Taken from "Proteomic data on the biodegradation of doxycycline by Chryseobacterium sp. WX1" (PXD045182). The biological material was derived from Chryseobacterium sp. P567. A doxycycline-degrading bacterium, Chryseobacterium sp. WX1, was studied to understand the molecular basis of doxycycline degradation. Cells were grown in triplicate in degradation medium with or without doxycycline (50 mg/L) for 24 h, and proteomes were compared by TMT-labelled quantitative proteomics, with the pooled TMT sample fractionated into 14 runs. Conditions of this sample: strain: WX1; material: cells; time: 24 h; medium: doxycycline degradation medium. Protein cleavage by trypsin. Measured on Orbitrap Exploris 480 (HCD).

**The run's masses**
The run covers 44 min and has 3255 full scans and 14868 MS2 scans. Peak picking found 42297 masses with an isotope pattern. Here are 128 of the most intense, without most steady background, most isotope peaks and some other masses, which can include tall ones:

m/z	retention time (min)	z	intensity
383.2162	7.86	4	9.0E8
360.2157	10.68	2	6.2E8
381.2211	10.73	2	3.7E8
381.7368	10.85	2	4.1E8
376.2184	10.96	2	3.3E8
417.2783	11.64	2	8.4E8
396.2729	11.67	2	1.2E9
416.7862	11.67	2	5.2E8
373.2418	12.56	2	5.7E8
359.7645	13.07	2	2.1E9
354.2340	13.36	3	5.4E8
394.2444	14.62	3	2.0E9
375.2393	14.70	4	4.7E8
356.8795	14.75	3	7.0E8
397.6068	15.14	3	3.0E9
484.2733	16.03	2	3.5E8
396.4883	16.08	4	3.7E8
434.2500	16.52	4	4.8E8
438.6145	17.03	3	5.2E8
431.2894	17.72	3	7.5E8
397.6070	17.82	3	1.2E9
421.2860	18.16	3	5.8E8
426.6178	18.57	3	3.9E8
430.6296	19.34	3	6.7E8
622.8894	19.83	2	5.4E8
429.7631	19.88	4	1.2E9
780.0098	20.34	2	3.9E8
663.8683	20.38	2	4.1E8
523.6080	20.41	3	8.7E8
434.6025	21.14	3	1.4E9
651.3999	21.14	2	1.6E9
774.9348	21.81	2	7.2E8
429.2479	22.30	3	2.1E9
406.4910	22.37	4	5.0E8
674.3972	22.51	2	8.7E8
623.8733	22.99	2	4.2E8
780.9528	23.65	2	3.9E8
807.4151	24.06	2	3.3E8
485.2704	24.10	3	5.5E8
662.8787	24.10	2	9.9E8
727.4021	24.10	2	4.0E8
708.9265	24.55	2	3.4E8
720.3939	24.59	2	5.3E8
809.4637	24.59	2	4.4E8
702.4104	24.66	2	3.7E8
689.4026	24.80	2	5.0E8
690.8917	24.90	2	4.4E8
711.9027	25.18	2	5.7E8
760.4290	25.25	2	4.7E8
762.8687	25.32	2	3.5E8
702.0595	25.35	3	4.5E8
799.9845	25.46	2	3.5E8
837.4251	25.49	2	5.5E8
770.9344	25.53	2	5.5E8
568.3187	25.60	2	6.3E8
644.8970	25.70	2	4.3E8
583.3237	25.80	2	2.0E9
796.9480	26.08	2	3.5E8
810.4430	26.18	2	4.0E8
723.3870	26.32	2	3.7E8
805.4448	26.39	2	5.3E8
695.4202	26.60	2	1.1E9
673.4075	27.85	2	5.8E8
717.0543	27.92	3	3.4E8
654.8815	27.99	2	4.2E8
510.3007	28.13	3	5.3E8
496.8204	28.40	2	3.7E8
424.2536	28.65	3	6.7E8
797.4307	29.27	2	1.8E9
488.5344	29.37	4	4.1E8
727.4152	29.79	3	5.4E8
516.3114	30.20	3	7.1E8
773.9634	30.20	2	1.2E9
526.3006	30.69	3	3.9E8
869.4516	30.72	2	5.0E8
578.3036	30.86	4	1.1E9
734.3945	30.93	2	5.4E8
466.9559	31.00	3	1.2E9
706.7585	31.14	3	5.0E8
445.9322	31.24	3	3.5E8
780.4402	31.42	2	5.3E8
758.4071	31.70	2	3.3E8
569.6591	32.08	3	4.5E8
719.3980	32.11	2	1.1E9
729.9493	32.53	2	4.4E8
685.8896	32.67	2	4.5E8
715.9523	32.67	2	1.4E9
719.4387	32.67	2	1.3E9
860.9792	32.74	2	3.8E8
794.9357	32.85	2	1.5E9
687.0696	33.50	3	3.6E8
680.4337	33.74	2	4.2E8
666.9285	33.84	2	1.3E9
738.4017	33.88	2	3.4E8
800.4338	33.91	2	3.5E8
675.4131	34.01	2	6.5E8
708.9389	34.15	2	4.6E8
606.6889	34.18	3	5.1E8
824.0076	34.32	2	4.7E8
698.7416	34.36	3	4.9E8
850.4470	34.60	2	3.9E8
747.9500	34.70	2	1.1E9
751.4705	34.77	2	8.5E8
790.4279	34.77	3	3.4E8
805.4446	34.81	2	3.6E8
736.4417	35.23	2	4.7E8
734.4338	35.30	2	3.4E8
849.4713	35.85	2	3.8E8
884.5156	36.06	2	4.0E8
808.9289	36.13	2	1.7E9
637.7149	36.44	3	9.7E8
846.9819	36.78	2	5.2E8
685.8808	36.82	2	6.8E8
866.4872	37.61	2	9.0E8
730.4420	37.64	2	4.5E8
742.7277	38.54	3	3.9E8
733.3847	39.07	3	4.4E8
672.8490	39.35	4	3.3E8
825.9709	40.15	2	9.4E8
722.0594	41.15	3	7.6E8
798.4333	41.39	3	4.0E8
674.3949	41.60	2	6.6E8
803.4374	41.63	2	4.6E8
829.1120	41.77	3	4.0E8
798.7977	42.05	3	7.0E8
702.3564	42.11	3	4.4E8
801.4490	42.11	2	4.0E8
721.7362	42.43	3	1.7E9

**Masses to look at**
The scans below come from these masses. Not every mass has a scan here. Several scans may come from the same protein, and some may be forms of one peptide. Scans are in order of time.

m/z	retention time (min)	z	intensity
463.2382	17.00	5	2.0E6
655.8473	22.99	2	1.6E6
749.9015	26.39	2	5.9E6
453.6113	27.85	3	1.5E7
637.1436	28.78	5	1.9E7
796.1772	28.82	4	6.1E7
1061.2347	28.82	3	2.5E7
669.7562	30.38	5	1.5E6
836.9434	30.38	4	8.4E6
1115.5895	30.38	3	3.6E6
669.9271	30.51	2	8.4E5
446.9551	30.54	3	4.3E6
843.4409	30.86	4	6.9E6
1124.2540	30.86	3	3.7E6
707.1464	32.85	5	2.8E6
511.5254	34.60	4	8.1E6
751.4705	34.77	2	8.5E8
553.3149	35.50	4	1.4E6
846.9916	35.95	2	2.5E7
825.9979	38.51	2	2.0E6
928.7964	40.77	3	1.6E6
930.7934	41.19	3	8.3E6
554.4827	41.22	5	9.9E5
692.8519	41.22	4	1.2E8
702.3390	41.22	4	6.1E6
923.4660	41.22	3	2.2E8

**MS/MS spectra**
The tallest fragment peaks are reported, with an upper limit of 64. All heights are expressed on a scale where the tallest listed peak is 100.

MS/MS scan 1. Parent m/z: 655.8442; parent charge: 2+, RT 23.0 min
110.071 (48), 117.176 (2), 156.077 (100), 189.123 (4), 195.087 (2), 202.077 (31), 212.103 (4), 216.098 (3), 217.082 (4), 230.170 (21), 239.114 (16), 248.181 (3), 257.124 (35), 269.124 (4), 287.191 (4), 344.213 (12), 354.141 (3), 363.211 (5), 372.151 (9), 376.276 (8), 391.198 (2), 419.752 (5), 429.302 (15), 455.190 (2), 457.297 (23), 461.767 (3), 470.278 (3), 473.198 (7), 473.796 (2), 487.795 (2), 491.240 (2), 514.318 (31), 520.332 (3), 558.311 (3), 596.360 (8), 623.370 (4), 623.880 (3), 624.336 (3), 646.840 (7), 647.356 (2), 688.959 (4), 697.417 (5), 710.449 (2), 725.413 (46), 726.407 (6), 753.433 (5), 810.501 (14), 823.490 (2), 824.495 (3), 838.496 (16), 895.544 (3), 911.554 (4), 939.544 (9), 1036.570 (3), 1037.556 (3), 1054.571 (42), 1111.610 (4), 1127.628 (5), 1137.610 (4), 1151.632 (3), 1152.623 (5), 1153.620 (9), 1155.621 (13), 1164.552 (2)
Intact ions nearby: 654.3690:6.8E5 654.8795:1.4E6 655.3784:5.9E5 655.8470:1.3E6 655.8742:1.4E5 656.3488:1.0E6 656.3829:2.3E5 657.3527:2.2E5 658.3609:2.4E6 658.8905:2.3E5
Rank 1: [TMT6plex]-GGIGPNLTDTH
P(correct): 90%
Runners-up: none
Explained peaks: y1 = 156.077, imm. H = 110.071, b6 = 725.413, b9 = 1054.571, y2 = 257.124, b4 = 514.318, b3 = 457.297, cleaved tag = 230.170, y2-H2O = 239.114, b7 = 838.496, a3 = 429.302, a7 = 810.501, b10 = 1155.621, b2 = 344.213, y3 = 372.151, b8 = 939.544, y4 = 473.198, p-H2O++ = 646.840, a6 = 697.417, a10 = 1127.628, b10-H2O = 1137.610, int(PN) = 212.103, b1 = 287.191, a8 = 911.554, int(GPN) = 269.124, int(TD) = 217.082, b9-H2O = 1036.570, y3-H2O = 354.141, y4-H2O = 455.190

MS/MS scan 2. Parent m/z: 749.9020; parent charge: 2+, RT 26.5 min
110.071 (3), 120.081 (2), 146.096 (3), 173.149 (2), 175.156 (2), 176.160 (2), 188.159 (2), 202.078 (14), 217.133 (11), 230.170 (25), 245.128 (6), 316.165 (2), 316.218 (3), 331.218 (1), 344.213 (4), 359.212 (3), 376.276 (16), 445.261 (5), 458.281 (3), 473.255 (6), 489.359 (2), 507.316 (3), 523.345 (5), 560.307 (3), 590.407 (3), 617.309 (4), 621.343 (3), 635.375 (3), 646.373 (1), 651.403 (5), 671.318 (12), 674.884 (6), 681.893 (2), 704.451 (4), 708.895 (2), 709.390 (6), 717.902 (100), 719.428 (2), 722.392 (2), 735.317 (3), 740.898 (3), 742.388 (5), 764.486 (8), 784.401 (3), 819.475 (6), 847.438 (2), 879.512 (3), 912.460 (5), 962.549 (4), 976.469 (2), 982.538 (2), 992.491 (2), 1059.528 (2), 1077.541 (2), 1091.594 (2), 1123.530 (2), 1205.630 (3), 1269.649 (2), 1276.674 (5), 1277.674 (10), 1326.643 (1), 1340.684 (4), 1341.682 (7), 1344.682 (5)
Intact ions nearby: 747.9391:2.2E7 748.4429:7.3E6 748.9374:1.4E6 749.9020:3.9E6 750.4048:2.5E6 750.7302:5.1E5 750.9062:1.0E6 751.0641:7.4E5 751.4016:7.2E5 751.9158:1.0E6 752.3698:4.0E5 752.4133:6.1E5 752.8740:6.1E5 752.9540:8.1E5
Rank 1: [TMT6plex]-NEM[Oxidation]DIQFK[TMT6plex]
P(correct): 99%
Runners-up: none
Explained peaks: p-CH4SO++ = 717.902, cleaved tag = 230.170, y1 = 376.276, b4-CH4SO = 671.318, y4 = 764.486, b2 = 473.255, y2 = 523.345, y3 = 651.403, a2 = 445.261, b6-CH4SO = 912.460, b1 = 344.213, y6-CH4SO = 962.549, p-H2O++ = 740.898, b4 = 735.317, b5-CH4SO = 784.401, a1 = 316.218, y5 = 879.512, b6 = 976.469, b7-CH4SO = 1059.528, b7 = 1123.530, imm. F = 120.081, y7-CH4SO = 1091.594

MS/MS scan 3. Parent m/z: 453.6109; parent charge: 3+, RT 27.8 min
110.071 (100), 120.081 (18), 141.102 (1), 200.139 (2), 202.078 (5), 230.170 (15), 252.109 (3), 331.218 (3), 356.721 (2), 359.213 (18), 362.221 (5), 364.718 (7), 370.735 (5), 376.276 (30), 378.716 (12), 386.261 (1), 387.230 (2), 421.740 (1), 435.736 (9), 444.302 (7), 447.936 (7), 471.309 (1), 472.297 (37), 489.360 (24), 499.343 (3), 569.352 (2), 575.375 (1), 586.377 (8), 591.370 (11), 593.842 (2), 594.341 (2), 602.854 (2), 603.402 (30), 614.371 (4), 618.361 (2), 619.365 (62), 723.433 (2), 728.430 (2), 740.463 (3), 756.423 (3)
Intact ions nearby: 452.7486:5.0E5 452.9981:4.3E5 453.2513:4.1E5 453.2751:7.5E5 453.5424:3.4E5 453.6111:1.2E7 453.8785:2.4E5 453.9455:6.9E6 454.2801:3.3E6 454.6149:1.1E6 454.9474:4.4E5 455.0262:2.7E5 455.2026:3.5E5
Rank 1: [TMT6plex]-EIFHNLK[TMT6plex]
P(correct): 99%
Runners-up: none
Explained peaks: imm. H = 110.071, b3 = 619.365, b2 = 472.297, y1 = 376.276, y3 = 603.402, y2 = 489.360, b1 = 359.213, imm. F = 120.081, cleaved tag = 230.170, b4++ = 378.716, a3 = 591.370, b5++ = 435.736, y3-NH3 = 586.377, a2 = 444.302, p-NH3+++ = 447.936, y4++ = 370.735, y4-NH3++ = 362.221, b4 = 756.423, a1 = 331.218, int(HN) = 252.109, y4 = 740.463, a4 = 728.430, y4-NH3 = 723.433

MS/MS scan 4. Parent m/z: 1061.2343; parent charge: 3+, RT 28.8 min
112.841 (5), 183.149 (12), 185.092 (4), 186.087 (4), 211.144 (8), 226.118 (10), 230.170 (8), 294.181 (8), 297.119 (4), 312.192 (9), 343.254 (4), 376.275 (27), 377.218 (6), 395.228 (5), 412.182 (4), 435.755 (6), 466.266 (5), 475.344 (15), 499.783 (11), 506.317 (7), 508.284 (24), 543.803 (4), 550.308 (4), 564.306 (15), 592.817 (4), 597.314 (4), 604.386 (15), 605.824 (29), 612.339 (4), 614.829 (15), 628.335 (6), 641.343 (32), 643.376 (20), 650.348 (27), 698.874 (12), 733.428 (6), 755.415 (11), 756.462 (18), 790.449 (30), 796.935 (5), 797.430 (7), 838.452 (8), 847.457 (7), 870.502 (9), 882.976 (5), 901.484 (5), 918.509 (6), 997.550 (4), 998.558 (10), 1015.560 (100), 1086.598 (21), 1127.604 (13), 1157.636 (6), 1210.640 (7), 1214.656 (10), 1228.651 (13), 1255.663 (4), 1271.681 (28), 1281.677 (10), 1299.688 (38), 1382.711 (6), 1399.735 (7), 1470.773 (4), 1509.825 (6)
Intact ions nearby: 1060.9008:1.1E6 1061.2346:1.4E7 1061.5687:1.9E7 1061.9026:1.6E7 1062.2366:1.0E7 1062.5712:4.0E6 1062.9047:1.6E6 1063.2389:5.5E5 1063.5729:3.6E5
Rank 1: [TMT6plex]-IYHINQESSPITVAQGGAAPQGEEVK[TMT6plex]
P(correct): 99%
Runners-up: none
Explained peaks: y7 = 1015.560, y5 = 790.449, y11 = 1271.681, y1 = 376.275, y7++ = 508.284, y8 = 1086.598, b3 = 643.376, b4 = 756.462, b7++ = 564.306, y2 = 475.344, y3 = 604.386, b7 = 1127.604, int(PI-CO) = 183.149, b6++ = 499.783, int(PQ) = 226.118, b6 = 998.558, b5 = 870.502, int(PIT) = 312.192, cleaved tag = 230.170, y3-NH3++ = 294.181, int(PI) = 211.144, b2 = 506.317, y12 = 1399.735, b13-H2O++ = 847.457, y9 = 1157.636, y4 = 733.428, y12-NH3 = 1382.711, y6 = 918.509, b5++ = 435.755, y6-NH3 = 901.484, b14-H2O++ = 882.976, b1 = 343.254, y13 = 1470.773, y8++ = 543.803, y7-H2O = 997.550, int(PQGE) = 412.182, int(QG) = 186.087, int(SP) = 185.092

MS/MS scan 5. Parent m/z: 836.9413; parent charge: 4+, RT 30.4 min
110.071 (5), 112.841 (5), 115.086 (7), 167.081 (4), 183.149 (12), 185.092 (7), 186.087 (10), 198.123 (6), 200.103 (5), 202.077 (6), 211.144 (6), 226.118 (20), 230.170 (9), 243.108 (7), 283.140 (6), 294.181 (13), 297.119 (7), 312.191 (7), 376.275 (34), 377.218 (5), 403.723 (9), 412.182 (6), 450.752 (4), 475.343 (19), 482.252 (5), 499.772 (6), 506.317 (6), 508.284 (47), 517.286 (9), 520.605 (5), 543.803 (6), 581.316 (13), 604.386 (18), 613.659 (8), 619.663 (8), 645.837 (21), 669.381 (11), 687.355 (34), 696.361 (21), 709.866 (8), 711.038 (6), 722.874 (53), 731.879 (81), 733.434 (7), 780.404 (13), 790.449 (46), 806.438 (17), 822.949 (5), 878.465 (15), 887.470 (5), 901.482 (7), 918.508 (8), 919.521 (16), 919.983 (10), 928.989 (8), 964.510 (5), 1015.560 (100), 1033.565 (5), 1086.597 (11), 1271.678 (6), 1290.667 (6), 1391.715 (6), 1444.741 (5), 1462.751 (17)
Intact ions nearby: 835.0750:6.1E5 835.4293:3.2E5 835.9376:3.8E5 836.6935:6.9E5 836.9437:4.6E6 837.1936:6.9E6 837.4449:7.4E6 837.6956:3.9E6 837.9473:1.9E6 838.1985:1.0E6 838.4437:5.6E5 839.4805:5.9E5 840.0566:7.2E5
Against scan 4, the neutral mass is about 163.06 Da heavier. Shared peaks include scan 4's y4, y5, y6, y7, y7++, y8, y8++ and y11. Shifted by that mass: scan 4's b1 to 506.317 (b2 here), b2 to 669.381 (b3 here), b3 to 806.438 (b4 here), b4 to 919.521 (b5 here), b5 to 1033.565 (b6 here).
Rank 1: [TMT6plex]-YIYHINQESSPITVAQGGAAPQGEEVK[TMT6plex]
P(correct): 99%
Runners-up: none
Explained peaks: y7 = 1015.560, y7++ = 508.284, y5 = 790.449, y1 = 376.275, b8++ = 645.837, int(PQ) = 226.118, y2 = 475.343, y3 = 604.386, b4 = 806.438, b5 = 919.521, y3-NH3++ = 294.181, b7++ = 581.316, int(PI-CO) = 183.149, y8 = 1086.597, b3 = 669.381, int(QG) = 186.087, cleaved tag = 230.170, b4++ = 403.723, b6++ = 517.286, y6 = 918.508, b14-H2O++ = 928.989, int(NQ) = 243.108, y4 = 733.434, int(SP) = 185.092, int(PIT) = 312.191, y6-NH3 = 901.482, y7-NH3++ = 499.772, int(PQG) = 283.140, int(PQGE) = 412.182, int(PQ-CO) = 198.123, y8++ = 543.803, y11 = 1271.678, int(PI) = 211.144, b2 = 506.317, b8 = 1290.667, imm. H = 110.071, int(AQ) = 200.103, b15-H2O++ = 964.510, b6 = 1033.565, int(SP-H2O) = 167.081, y6-H2O++ = 450.752

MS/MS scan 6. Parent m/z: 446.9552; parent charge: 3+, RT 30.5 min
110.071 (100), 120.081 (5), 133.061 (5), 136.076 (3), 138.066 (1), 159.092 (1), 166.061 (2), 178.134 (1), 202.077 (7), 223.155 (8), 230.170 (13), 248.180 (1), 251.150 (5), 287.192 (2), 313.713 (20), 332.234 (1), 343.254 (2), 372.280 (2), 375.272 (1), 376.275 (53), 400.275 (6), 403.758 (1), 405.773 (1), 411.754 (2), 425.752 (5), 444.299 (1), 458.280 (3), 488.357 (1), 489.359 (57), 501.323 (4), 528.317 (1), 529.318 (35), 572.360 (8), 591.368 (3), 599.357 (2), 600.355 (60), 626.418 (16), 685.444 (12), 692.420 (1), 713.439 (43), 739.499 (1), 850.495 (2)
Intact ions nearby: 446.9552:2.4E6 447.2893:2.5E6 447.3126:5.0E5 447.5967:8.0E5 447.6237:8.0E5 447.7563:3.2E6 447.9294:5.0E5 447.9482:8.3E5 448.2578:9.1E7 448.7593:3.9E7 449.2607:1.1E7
Rank 1: [TMT6plex]-GLQ[Deamidated]ALHIK[TMT6plex]
P(correct): 99%
Runners-up: none
Explained peaks: imm. H = 110.071, b4 = 600.355, y2 = 489.359, y1 = 376.275, b5 = 713.439, b3 = 529.318, y3++ = 313.713, y3 = 626.418, cleaved tag = 230.170, a5 = 685.444, int(LH-CO) = 223.155, a4 = 572.360, b2 = 400.275, b6++ = 425.752, int(LH) = 251.150, a3 = 501.323, a2 = 372.280, b1 = 287.192, b6 = 850.495, y4 = 739.499, y5++ = 405.773

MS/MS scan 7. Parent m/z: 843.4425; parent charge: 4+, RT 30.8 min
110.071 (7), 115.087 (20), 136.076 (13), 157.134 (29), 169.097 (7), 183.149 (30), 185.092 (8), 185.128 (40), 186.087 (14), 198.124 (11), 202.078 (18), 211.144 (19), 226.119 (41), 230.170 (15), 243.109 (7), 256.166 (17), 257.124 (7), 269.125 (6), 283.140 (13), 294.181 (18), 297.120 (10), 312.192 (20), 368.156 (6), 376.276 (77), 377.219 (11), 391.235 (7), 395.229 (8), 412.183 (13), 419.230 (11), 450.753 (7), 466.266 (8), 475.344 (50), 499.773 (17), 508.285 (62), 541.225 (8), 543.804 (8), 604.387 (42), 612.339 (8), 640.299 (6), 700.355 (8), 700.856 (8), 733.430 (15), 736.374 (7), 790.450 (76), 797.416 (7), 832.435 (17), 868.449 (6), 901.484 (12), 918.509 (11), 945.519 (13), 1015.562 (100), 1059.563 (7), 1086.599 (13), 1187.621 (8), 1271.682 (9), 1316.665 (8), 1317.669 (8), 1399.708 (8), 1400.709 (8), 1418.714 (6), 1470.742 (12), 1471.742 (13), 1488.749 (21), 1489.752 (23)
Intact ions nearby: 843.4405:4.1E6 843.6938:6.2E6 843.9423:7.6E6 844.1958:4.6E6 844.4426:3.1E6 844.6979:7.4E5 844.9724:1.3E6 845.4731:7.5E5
Compared with scan 5, the neutral mass is about 26.00 Da heavier. The peaks in common include scan 5's y4, y5, y6, y7, y7++, y8, y8++ and y11. Moved by the same mass: that scan's b4 to 832.435 (b7 here), b5 to 945.519 (b8 here), b6 to 1059.563 (b9 here), b8 to 1316.665 (b11 here).
Rank 1: IAAYIYHINQESSPITVAQGGAAPQGEEVK[TMT6plex]
P(correct): 99%
Runners-up: none
Explained peaks: y7 = 1015.562, y1 = 376.276, y5 = 790.450, y7++ = 508.285, y2 = 475.344, y3 = 604.387, int(PQ) = 226.119, b2 = 185.128, int(PI-CO) = 183.149, a2 = 157.134, int(PIT) = 312.192, int(PI) = 211.144, y3-NH3++ = 294.181, b7 = 832.435, b3 = 256.166, y7-NH3++ = 499.773, cleaved tag = 230.170, y4 = 733.430, int(QG) = 186.087, int(PQGE) = 412.183, imm. Y = 136.076, int(PQG) = 283.140, b8 = 945.519, y8 = 1086.599, y6-NH3 = 901.484, b4 = 419.230, int(PQ-CO) = 198.124, y6 = 918.509, y11 = 1271.682, b11 isotope = 1317.669, b10 = 1187.621, int(SP) = 185.092, b11 = 1316.665, y8++ = 543.804, int(PQGEE) = 541.225, int(AQG) = 257.124, a4 = 391.235, y28++++ = 797.416, imm. H = 110.071, y6-H2O++ = 450.753, int(NQ) = 243.109, b9 = 1059.563, int(AP) = 169.097

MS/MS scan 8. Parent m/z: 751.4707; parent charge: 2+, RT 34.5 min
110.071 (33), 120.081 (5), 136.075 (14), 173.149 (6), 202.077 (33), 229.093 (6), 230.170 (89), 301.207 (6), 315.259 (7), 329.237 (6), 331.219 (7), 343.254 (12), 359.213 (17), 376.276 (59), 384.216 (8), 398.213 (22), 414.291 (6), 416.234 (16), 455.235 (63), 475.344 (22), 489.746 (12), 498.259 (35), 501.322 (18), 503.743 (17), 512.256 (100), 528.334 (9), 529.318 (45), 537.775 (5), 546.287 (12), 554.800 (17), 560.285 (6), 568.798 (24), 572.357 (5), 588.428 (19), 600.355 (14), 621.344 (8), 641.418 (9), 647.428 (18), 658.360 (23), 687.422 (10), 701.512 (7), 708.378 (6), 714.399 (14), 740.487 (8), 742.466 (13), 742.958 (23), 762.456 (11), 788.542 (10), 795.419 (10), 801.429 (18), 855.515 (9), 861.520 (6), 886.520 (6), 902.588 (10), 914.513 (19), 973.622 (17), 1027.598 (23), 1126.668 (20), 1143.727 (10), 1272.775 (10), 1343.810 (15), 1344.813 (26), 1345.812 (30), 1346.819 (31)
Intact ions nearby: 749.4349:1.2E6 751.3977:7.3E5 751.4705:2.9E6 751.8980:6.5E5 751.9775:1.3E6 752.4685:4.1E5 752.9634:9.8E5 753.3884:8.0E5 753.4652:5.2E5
Rank 1: [TMT6plex]-EGIANSILVK[TMT6plex]
P(correct): 99%
Runners-up: none
Explained peaks: cleaved tag = 230.170, y1 = 376.276, b3 = 529.318, b8 = 1027.598, p-NH3++ = 742.958, y2 = 475.344, b9 = 1126.668, b7 = 914.513, y3 = 588.428, b6 = 801.429, a3 = 501.322, y7 = 973.622, b1 = 359.213, b2 = 416.234, b4 = 600.355, b5 = 714.399, p-H2O++ = 742.466, y9 = 1143.727, y5 = 788.542, y6 = 902.588, a1 = 331.219, y4 = 701.512, a7 = 886.520, a4 = 572.357

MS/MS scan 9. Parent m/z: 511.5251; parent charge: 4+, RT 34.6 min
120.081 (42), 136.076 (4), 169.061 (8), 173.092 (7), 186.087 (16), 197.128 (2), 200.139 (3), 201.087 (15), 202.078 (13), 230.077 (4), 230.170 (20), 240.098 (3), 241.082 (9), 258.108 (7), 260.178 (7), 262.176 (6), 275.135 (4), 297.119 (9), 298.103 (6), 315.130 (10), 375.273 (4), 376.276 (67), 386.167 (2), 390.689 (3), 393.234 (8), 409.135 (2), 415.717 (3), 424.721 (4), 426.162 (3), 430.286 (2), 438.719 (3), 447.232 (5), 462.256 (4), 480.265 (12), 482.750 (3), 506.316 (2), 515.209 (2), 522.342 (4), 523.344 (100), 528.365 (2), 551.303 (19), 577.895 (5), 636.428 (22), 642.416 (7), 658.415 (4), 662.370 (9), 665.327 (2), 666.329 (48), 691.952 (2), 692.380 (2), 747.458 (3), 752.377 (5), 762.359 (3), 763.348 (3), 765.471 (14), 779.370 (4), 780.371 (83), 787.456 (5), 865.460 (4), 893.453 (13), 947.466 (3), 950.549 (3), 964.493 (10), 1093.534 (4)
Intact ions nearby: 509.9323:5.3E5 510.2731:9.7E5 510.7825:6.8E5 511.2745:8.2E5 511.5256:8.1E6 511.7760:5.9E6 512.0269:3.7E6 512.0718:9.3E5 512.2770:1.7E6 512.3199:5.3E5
Rank 1: [TMT6plex]-YSADNIAEGQELFK[TMT6plex]
P(correct): 99%
Runners-up: none
Explained peaks: y2 = 523.344, b5 = 780.371, y1 = 376.276, b4 = 666.329, imm. F = 120.081, y3 = 636.428, cleaved tag = 230.170, b3 = 551.303, int(GQ) = 186.087, int(AE) = 201.087, y4 = 765.471, b6 = 893.453, b2 = 480.265, int(EGQ) = 315.130, b7 = 964.493, int(EGQ-H2O) = 297.119, b1 = 393.234, int(QE) = 258.108, int(AE-CO) = 173.092, y2++ = 262.176, a5 = 752.377, a6 = 865.460, int(DN) = 230.077, b8 = 1093.534, imm. Y = 136.076, b2-H2O = 462.256, b7-NH3 = 947.466, b5-H2O = 762.359, y4-H2O = 747.458, int(QE-H2O) = 240.098, b5-NH3 = 763.348, y6 = 950.549, int(AEGQ) = 386.167, y2-NH3 = 506.316

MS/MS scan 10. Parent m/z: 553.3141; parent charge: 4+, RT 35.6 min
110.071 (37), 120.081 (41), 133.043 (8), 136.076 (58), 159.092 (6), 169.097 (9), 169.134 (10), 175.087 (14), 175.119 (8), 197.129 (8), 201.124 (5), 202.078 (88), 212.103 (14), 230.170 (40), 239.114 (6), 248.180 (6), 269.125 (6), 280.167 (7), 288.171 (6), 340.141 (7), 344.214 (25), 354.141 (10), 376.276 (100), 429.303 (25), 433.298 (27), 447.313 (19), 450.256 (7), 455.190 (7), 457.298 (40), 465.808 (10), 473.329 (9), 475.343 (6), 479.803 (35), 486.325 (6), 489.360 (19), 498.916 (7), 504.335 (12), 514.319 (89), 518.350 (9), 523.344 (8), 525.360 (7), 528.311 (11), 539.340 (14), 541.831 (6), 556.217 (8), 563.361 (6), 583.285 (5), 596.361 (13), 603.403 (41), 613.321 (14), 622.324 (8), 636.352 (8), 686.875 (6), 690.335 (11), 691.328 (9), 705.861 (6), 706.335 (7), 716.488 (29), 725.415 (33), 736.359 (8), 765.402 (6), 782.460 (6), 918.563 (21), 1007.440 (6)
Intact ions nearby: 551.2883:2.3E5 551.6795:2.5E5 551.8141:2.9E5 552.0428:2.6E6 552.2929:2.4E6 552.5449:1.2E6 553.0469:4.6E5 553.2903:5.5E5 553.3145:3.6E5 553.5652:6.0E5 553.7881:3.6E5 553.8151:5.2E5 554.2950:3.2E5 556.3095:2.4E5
Compared with scan 1, this peptide measures about 899.55 Da heavier. Shared peaks include that scan's b2, b3, b4 and b6.
Rank 1: [TMT6plex]-GGIGPNLTDTHW[Oxidation]INIK[TMT6plex]
P(correct): 75%
Runners-up: none
Explained peaks: y1 = 376.276, b4 = 514.319, y3 = 603.403, cleaved tag = 230.170, b3 = 457.298, imm. H = 110.071, b6 = 725.415, y4 = 716.488, a3 = 429.303, b2 = 344.214, y5 = 918.563, y2 = 489.360, int(PN) = 212.103, y6++ = 528.311, int(DTH) = 354.141, int(DTHW[Oxidation]) = 556.217, y8++ = 636.352, int(TDTH) = 455.190, int(HW[Oxidation]) = 340.141, int(TH) = 239.114, y9++ = 686.875, a4 = 486.325, imm. W = 159.092, int(GPN) = 269.125

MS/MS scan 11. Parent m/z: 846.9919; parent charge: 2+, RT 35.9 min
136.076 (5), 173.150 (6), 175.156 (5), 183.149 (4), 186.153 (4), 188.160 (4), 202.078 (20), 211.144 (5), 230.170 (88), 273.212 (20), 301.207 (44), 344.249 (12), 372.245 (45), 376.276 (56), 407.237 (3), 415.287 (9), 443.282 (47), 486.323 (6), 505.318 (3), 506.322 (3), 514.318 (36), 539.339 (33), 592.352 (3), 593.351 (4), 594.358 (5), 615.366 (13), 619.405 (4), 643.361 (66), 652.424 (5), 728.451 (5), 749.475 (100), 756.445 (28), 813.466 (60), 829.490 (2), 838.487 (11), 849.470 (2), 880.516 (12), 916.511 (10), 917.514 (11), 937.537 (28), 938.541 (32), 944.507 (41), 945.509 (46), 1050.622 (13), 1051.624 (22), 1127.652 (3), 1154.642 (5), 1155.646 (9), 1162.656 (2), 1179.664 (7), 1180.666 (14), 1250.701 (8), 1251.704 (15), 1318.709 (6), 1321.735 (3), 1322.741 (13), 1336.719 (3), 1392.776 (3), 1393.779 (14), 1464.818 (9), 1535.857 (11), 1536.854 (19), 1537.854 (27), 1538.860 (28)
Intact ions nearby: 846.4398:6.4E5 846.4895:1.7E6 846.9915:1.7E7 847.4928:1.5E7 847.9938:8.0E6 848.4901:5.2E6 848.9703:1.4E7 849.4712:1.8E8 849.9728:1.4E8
Rank 1: [TMT6plex]-AAAAELGMPLYK[TMT6plex]
P(correct): 99%
Runners-up: none
Explained peaks: y4 = 749.475, cleaved tag = 230.170, b5 = 643.361, b7 = 813.466, y1 = 376.276, b3 = 443.282, b8 isotope = 945.509, b2 = 372.245, b1 = 301.207, b8 = 944.507, b4 = 514.318, y2 = 539.339, y6 isotope = 938.541, b6 = 756.445, y6 = 937.537, a1 = 273.212, a5 = 615.366, y7 = 1050.622, a2 = 344.249, y5 = 880.516, a8 isotope = 917.514, a8 = 916.511, a3 = 415.287, y9 = 1250.701, y8 = 1179.664, a4 = 486.323, imm. Y = 136.076, int(PL) = 211.144, y3 = 652.424, a6 = 728.451, b10 = 1154.642, int(PL-CO) = 183.149, y10 = 1321.735, y11 = 1392.776

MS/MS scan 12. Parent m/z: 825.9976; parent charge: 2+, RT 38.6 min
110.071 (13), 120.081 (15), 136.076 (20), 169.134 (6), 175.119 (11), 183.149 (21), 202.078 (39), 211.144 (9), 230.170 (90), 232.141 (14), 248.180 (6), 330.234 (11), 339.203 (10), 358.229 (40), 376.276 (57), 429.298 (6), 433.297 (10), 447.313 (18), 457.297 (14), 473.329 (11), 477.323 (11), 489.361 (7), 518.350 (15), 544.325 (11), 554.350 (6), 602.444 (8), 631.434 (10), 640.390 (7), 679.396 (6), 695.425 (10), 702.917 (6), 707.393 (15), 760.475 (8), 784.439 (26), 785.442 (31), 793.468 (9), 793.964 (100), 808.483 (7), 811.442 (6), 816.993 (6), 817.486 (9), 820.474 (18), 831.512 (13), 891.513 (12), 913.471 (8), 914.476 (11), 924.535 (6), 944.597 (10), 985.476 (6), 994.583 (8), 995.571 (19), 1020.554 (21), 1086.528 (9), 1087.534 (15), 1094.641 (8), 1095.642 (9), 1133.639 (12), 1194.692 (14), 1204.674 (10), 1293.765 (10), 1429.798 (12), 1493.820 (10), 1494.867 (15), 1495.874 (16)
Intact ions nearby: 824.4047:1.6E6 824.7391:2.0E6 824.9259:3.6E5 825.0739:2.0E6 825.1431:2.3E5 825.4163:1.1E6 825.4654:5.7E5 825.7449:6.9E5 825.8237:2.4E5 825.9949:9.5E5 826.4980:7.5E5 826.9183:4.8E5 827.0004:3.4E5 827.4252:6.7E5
Rank 1: [TMT6plex]-QVSYLAELAAK[TMT6plex]
P(correct): 99%
Runners-up: none
Explained peaks: cleaved tag = 230.170, y1 = 376.276, b1 = 358.229, b7 = 1020.554, imm. Y = 136.076, b5 = 820.474, y2 = 447.313, b4 = 707.393, y3 = 518.350, y9 = 1194.692, b2 = 457.297, y6 = 831.512, b8 = 1133.639, b6 = 891.513, b3 = 544.325, a1 = 330.234, y4 = 631.434, y10 = 1293.765, y7 = 944.597, b9 = 1204.674, p-NH3++ = 817.486, y5 = 760.475, p-H2O++ = 816.993, a4 = 679.396, a2 = 429.298

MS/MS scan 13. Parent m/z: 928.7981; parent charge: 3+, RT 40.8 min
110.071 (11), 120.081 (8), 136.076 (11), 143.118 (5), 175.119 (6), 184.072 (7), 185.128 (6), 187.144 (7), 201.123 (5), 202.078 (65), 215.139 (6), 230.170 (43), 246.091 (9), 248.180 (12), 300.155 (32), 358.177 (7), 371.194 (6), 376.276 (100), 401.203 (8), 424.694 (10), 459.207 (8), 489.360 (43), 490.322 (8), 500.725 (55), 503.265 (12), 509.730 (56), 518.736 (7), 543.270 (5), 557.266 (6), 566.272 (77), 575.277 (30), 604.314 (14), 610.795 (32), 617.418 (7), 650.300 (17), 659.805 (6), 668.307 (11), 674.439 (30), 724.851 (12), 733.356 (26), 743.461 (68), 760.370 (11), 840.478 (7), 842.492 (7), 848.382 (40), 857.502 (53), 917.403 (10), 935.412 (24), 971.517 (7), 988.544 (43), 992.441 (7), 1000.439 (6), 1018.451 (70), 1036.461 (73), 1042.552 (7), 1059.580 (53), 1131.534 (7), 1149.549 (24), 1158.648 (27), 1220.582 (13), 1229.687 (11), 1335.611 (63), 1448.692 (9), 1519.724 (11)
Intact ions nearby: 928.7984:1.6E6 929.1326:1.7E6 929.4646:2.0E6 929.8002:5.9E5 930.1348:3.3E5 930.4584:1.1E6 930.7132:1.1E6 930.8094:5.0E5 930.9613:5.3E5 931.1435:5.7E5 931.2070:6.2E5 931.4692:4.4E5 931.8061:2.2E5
Rank 1: [TMT6plex]-SGETEDSTIADLAVAM[Oxidation]NC[Carbamidomethyl]GQIK[TMT6plex]
P(correct): 99%
Runners-up: none
Explained peaks: y1 = 376.276, b8 = 1036.461, b8-H2O = 1018.451, b11 = 1335.611, cleaved tag = 230.170, y2 = 489.360, b6 = 848.382, int(IAD) = 300.155, y4 = 674.439, b5 = 733.356, b9 = 1149.549, b7 = 935.412, b4 = 604.314, b10 = 1220.582, b3 = 503.265, b13 = 1519.724, b7-H2O = 917.403, b12 = 1448.692, int(TIAD) = 401.203, b9-H2O = 1131.534, y3 = 617.418, int(TI-CO) = 187.144, int(ADLA) = 371.194, int(TI) = 215.139, int(IA) = 185.128

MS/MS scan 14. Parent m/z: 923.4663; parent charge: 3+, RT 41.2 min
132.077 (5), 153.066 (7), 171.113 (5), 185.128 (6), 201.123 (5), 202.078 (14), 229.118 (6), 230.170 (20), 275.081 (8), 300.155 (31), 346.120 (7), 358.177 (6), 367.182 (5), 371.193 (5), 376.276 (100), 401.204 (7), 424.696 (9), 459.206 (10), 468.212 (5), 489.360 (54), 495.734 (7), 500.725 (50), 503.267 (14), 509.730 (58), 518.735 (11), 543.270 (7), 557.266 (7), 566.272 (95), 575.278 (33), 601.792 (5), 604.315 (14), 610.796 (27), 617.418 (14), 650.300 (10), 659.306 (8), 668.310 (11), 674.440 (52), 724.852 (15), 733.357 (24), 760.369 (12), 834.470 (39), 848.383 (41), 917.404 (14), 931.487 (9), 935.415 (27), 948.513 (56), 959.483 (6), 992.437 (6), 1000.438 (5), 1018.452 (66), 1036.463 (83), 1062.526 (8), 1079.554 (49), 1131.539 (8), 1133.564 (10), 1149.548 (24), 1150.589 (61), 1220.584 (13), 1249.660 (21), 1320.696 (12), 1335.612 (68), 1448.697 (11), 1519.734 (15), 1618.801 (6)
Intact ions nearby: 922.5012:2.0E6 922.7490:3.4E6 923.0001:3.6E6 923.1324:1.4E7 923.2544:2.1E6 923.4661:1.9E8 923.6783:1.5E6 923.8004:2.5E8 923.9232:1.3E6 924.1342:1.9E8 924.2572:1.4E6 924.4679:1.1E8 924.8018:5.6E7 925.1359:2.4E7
Against scan 13, the neutral mass is about 16.00 Da lighter. The peaks in common include scan 13's b10, b11, b12, b13, y1, y2, y3 and y4.
Rank 1: [TMT6plex]-SGETEDSTIADLAVAMNC[Carbamidomethyl]GQIK[TMT6plex]
P(correct): 99%
Runners-up: none
Explained peaks: y1 = 376.276, b8 = 1036.463, b11 = 1335.612, b8-H2O = 1018.452, y8 = 1150.589, y6 = 948.513, y2 = 489.360, y4 = 674.440, y7 = 1079.554, b6 = 848.383, y5 = 834.470, int(IAD) = 300.155, b7 = 935.415, b5 = 733.357, b9 = 1149.548, y9 = 1249.660, cleaved tag = 230.170, b13 = 1519.734, b3 = 503.267, b7-H2O = 917.404, b4 = 604.315, y3 = 617.418, b10 = 1220.584, y10 = 1320.696, b12 = 1448.697, y19++ = 1133.564, y6-NH3 = 931.487, b9-H2O = 1131.539, int(NC[Carbamidomethyl]) = 275.081, y7-NH3 = 1062.526, int(C[Carbamidomethyl]GQ) = 346.120, int(TIAD) = 401.204, int(IA) = 185.128, b14 = 1618.801, int(DL) = 229.118, int(DL-CO) = 201.123, int(ADLA) = 371.193, int(AV) = 171.113

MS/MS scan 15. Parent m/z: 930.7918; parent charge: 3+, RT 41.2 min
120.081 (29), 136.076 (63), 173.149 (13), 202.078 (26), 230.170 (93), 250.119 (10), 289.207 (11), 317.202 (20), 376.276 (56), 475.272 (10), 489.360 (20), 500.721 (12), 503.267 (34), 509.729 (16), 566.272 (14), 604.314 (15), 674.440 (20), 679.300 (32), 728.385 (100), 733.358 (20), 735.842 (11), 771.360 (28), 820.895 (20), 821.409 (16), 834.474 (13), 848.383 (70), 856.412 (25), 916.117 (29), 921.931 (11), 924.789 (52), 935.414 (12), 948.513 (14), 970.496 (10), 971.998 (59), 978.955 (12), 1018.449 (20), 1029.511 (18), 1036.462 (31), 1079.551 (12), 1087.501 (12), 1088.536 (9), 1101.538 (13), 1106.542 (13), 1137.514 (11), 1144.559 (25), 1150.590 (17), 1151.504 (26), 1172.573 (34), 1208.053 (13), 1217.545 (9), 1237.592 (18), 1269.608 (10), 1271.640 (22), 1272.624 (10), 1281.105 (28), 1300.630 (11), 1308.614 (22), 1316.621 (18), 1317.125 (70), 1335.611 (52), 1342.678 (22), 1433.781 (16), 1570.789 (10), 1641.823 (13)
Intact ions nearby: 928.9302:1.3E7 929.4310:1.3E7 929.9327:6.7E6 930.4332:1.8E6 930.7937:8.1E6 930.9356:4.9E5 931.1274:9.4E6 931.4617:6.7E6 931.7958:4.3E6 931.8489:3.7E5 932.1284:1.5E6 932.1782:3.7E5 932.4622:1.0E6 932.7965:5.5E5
Rank 1: no reliable match

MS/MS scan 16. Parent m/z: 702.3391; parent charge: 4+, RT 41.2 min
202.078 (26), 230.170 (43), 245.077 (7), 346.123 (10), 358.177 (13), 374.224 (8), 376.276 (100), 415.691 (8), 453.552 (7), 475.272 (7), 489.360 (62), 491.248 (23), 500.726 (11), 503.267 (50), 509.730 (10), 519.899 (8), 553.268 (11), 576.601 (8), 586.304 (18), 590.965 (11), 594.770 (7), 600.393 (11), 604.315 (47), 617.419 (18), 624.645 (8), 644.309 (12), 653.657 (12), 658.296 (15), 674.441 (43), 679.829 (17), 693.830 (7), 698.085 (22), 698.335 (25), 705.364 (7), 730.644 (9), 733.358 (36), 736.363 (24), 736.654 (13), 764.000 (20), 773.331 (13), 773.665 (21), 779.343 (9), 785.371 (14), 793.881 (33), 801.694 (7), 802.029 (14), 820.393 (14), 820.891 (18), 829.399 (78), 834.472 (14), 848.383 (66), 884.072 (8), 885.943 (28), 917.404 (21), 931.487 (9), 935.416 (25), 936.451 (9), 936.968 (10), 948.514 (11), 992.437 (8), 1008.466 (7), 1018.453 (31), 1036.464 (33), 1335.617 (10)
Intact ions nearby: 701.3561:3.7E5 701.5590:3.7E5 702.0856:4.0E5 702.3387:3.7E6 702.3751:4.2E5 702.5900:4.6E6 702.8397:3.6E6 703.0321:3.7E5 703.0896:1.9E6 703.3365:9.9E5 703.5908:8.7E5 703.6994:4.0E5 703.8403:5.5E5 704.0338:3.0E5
Rank 1: no confident match

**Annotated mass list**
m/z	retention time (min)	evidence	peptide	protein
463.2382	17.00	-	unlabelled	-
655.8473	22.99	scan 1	[TMT6plex]-GGIGPNLTDTH	Cytochrome C (A0AAD0YVY3)
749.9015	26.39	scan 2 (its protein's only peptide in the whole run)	[TMT6plex]-NEM[Oxidation]DIQFK[TMT6plex]	YceI family protein (A0A411DQM5) (rests on one peptide)
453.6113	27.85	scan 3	[TMT6plex]-EIFHNLK[TMT6plex]	eno
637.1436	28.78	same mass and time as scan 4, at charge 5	[TMT6plex]-IYHINQESSPITVAQGGAAPQGEEVK[TMT6plex]	Cytochrome C (A0AAD0YVY3)
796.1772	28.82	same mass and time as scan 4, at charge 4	[TMT6plex]-IYHINQESSPITVAQGGAAPQGEEVK[TMT6plex]	Cytochrome C (A0AAD0YVY3)
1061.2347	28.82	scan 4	[TMT6plex]-IYHINQESSPITVAQGGAAPQGEEVK[TMT6plex]	Cytochrome C (A0AAD0YVY3)
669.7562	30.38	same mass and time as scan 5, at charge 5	[TMT6plex]-YIYHINQESSPITVAQGGAAPQGEEVK[TMT6plex]	Cytochrome C (A0AAD0YVY3)
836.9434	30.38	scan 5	[TMT6plex]-YIYHINQESSPITVAQGGAAPQGEEVK[TMT6plex]	Cytochrome C (A0AAD0YVY3)
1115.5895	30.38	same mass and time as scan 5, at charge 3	[TMT6plex]-YIYHINQESSPITVAQGGAAPQGEEVK[TMT6plex]	Cytochrome C (A0AAD0YVY3)
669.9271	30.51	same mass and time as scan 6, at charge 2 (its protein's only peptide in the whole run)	[TMT6plex]-GLQ[Deamidated]ALHIK[TMT6plex]	Alpha/beta fold hydrolase (A0AAD0Z3X1) (rests on one peptide)
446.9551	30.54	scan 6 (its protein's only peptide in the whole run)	[TMT6plex]-GLQ[Deamidated]ALHIK[TMT6plex]	Alpha/beta fold hydrolase (A0AAD0Z3X1) (rests on one peptide)
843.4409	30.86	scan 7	IAAYIYHINQESSPITVAQGGAAPQGEEVK[TMT6plex]	Cytochrome C (A0AAD0YVY3)
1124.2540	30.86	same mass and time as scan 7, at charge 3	IAAYIYHINQESSPITVAQGGAAPQGEEVK[TMT6plex]	Cytochrome C (A0AAD0YVY3)
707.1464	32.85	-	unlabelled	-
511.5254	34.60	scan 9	[TMT6plex]-YSADNIAEGQELFK[TMT6plex]	Cytochrome C (A0AAD0YVY3)
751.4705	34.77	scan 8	[TMT6plex]-EGIANSILVK[TMT6plex]	eno
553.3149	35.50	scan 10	[TMT6plex]-GGIGPNLTDTHW[Oxidation]INIK[TMT6plex] (uncertain)	Cytochrome C (A0AAD0YVY3), if the peptide is right
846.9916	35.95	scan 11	[TMT6plex]-AAAAELGMPLYK[TMT6plex]	eno
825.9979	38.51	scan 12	[TMT6plex]-QVSYLAELAAK[TMT6plex]	eno
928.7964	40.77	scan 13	[TMT6plex]-SGETEDSTIADLAVAM[Oxidation]NC[Carbamidomethyl]GQIK[TMT6plex]	a variant or close relative of eno
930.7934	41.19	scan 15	unlabelled	-
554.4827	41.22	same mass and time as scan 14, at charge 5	[TMT6plex]-SGETEDSTIADLAVAMNC[Carbamidomethyl]GQIK[TMT6plex]	a variant or close relative of eno
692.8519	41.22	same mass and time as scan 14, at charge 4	[TMT6plex]-SGETEDSTIADLAVAMNC[Carbamidomethyl]GQIK[TMT6plex]	a variant or close relative of eno
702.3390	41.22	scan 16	unlabelled	-
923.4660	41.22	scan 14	[TMT6plex]-SGETEDSTIADLAVAMNC[Carbamidomethyl]GQIK[TMT6plex]	a variant or close relative of eno

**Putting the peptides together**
- Scans 1, 4, 5, 7 and 9: 5 peptides of Cytochrome C (EG352_11855, A0AAD0YVY3, Chryseobacterium indologenes). These scans cover residues 180-193, 206-216 and 260-289 of its 295 residues. Scan 10 may belong here too.
- Scans 3, 8, 11, 12, 13 and 14: 5 peptides of Enolase (eno, A0AAD0YXQ1, Chryseobacterium indologenes) or of its close relatives.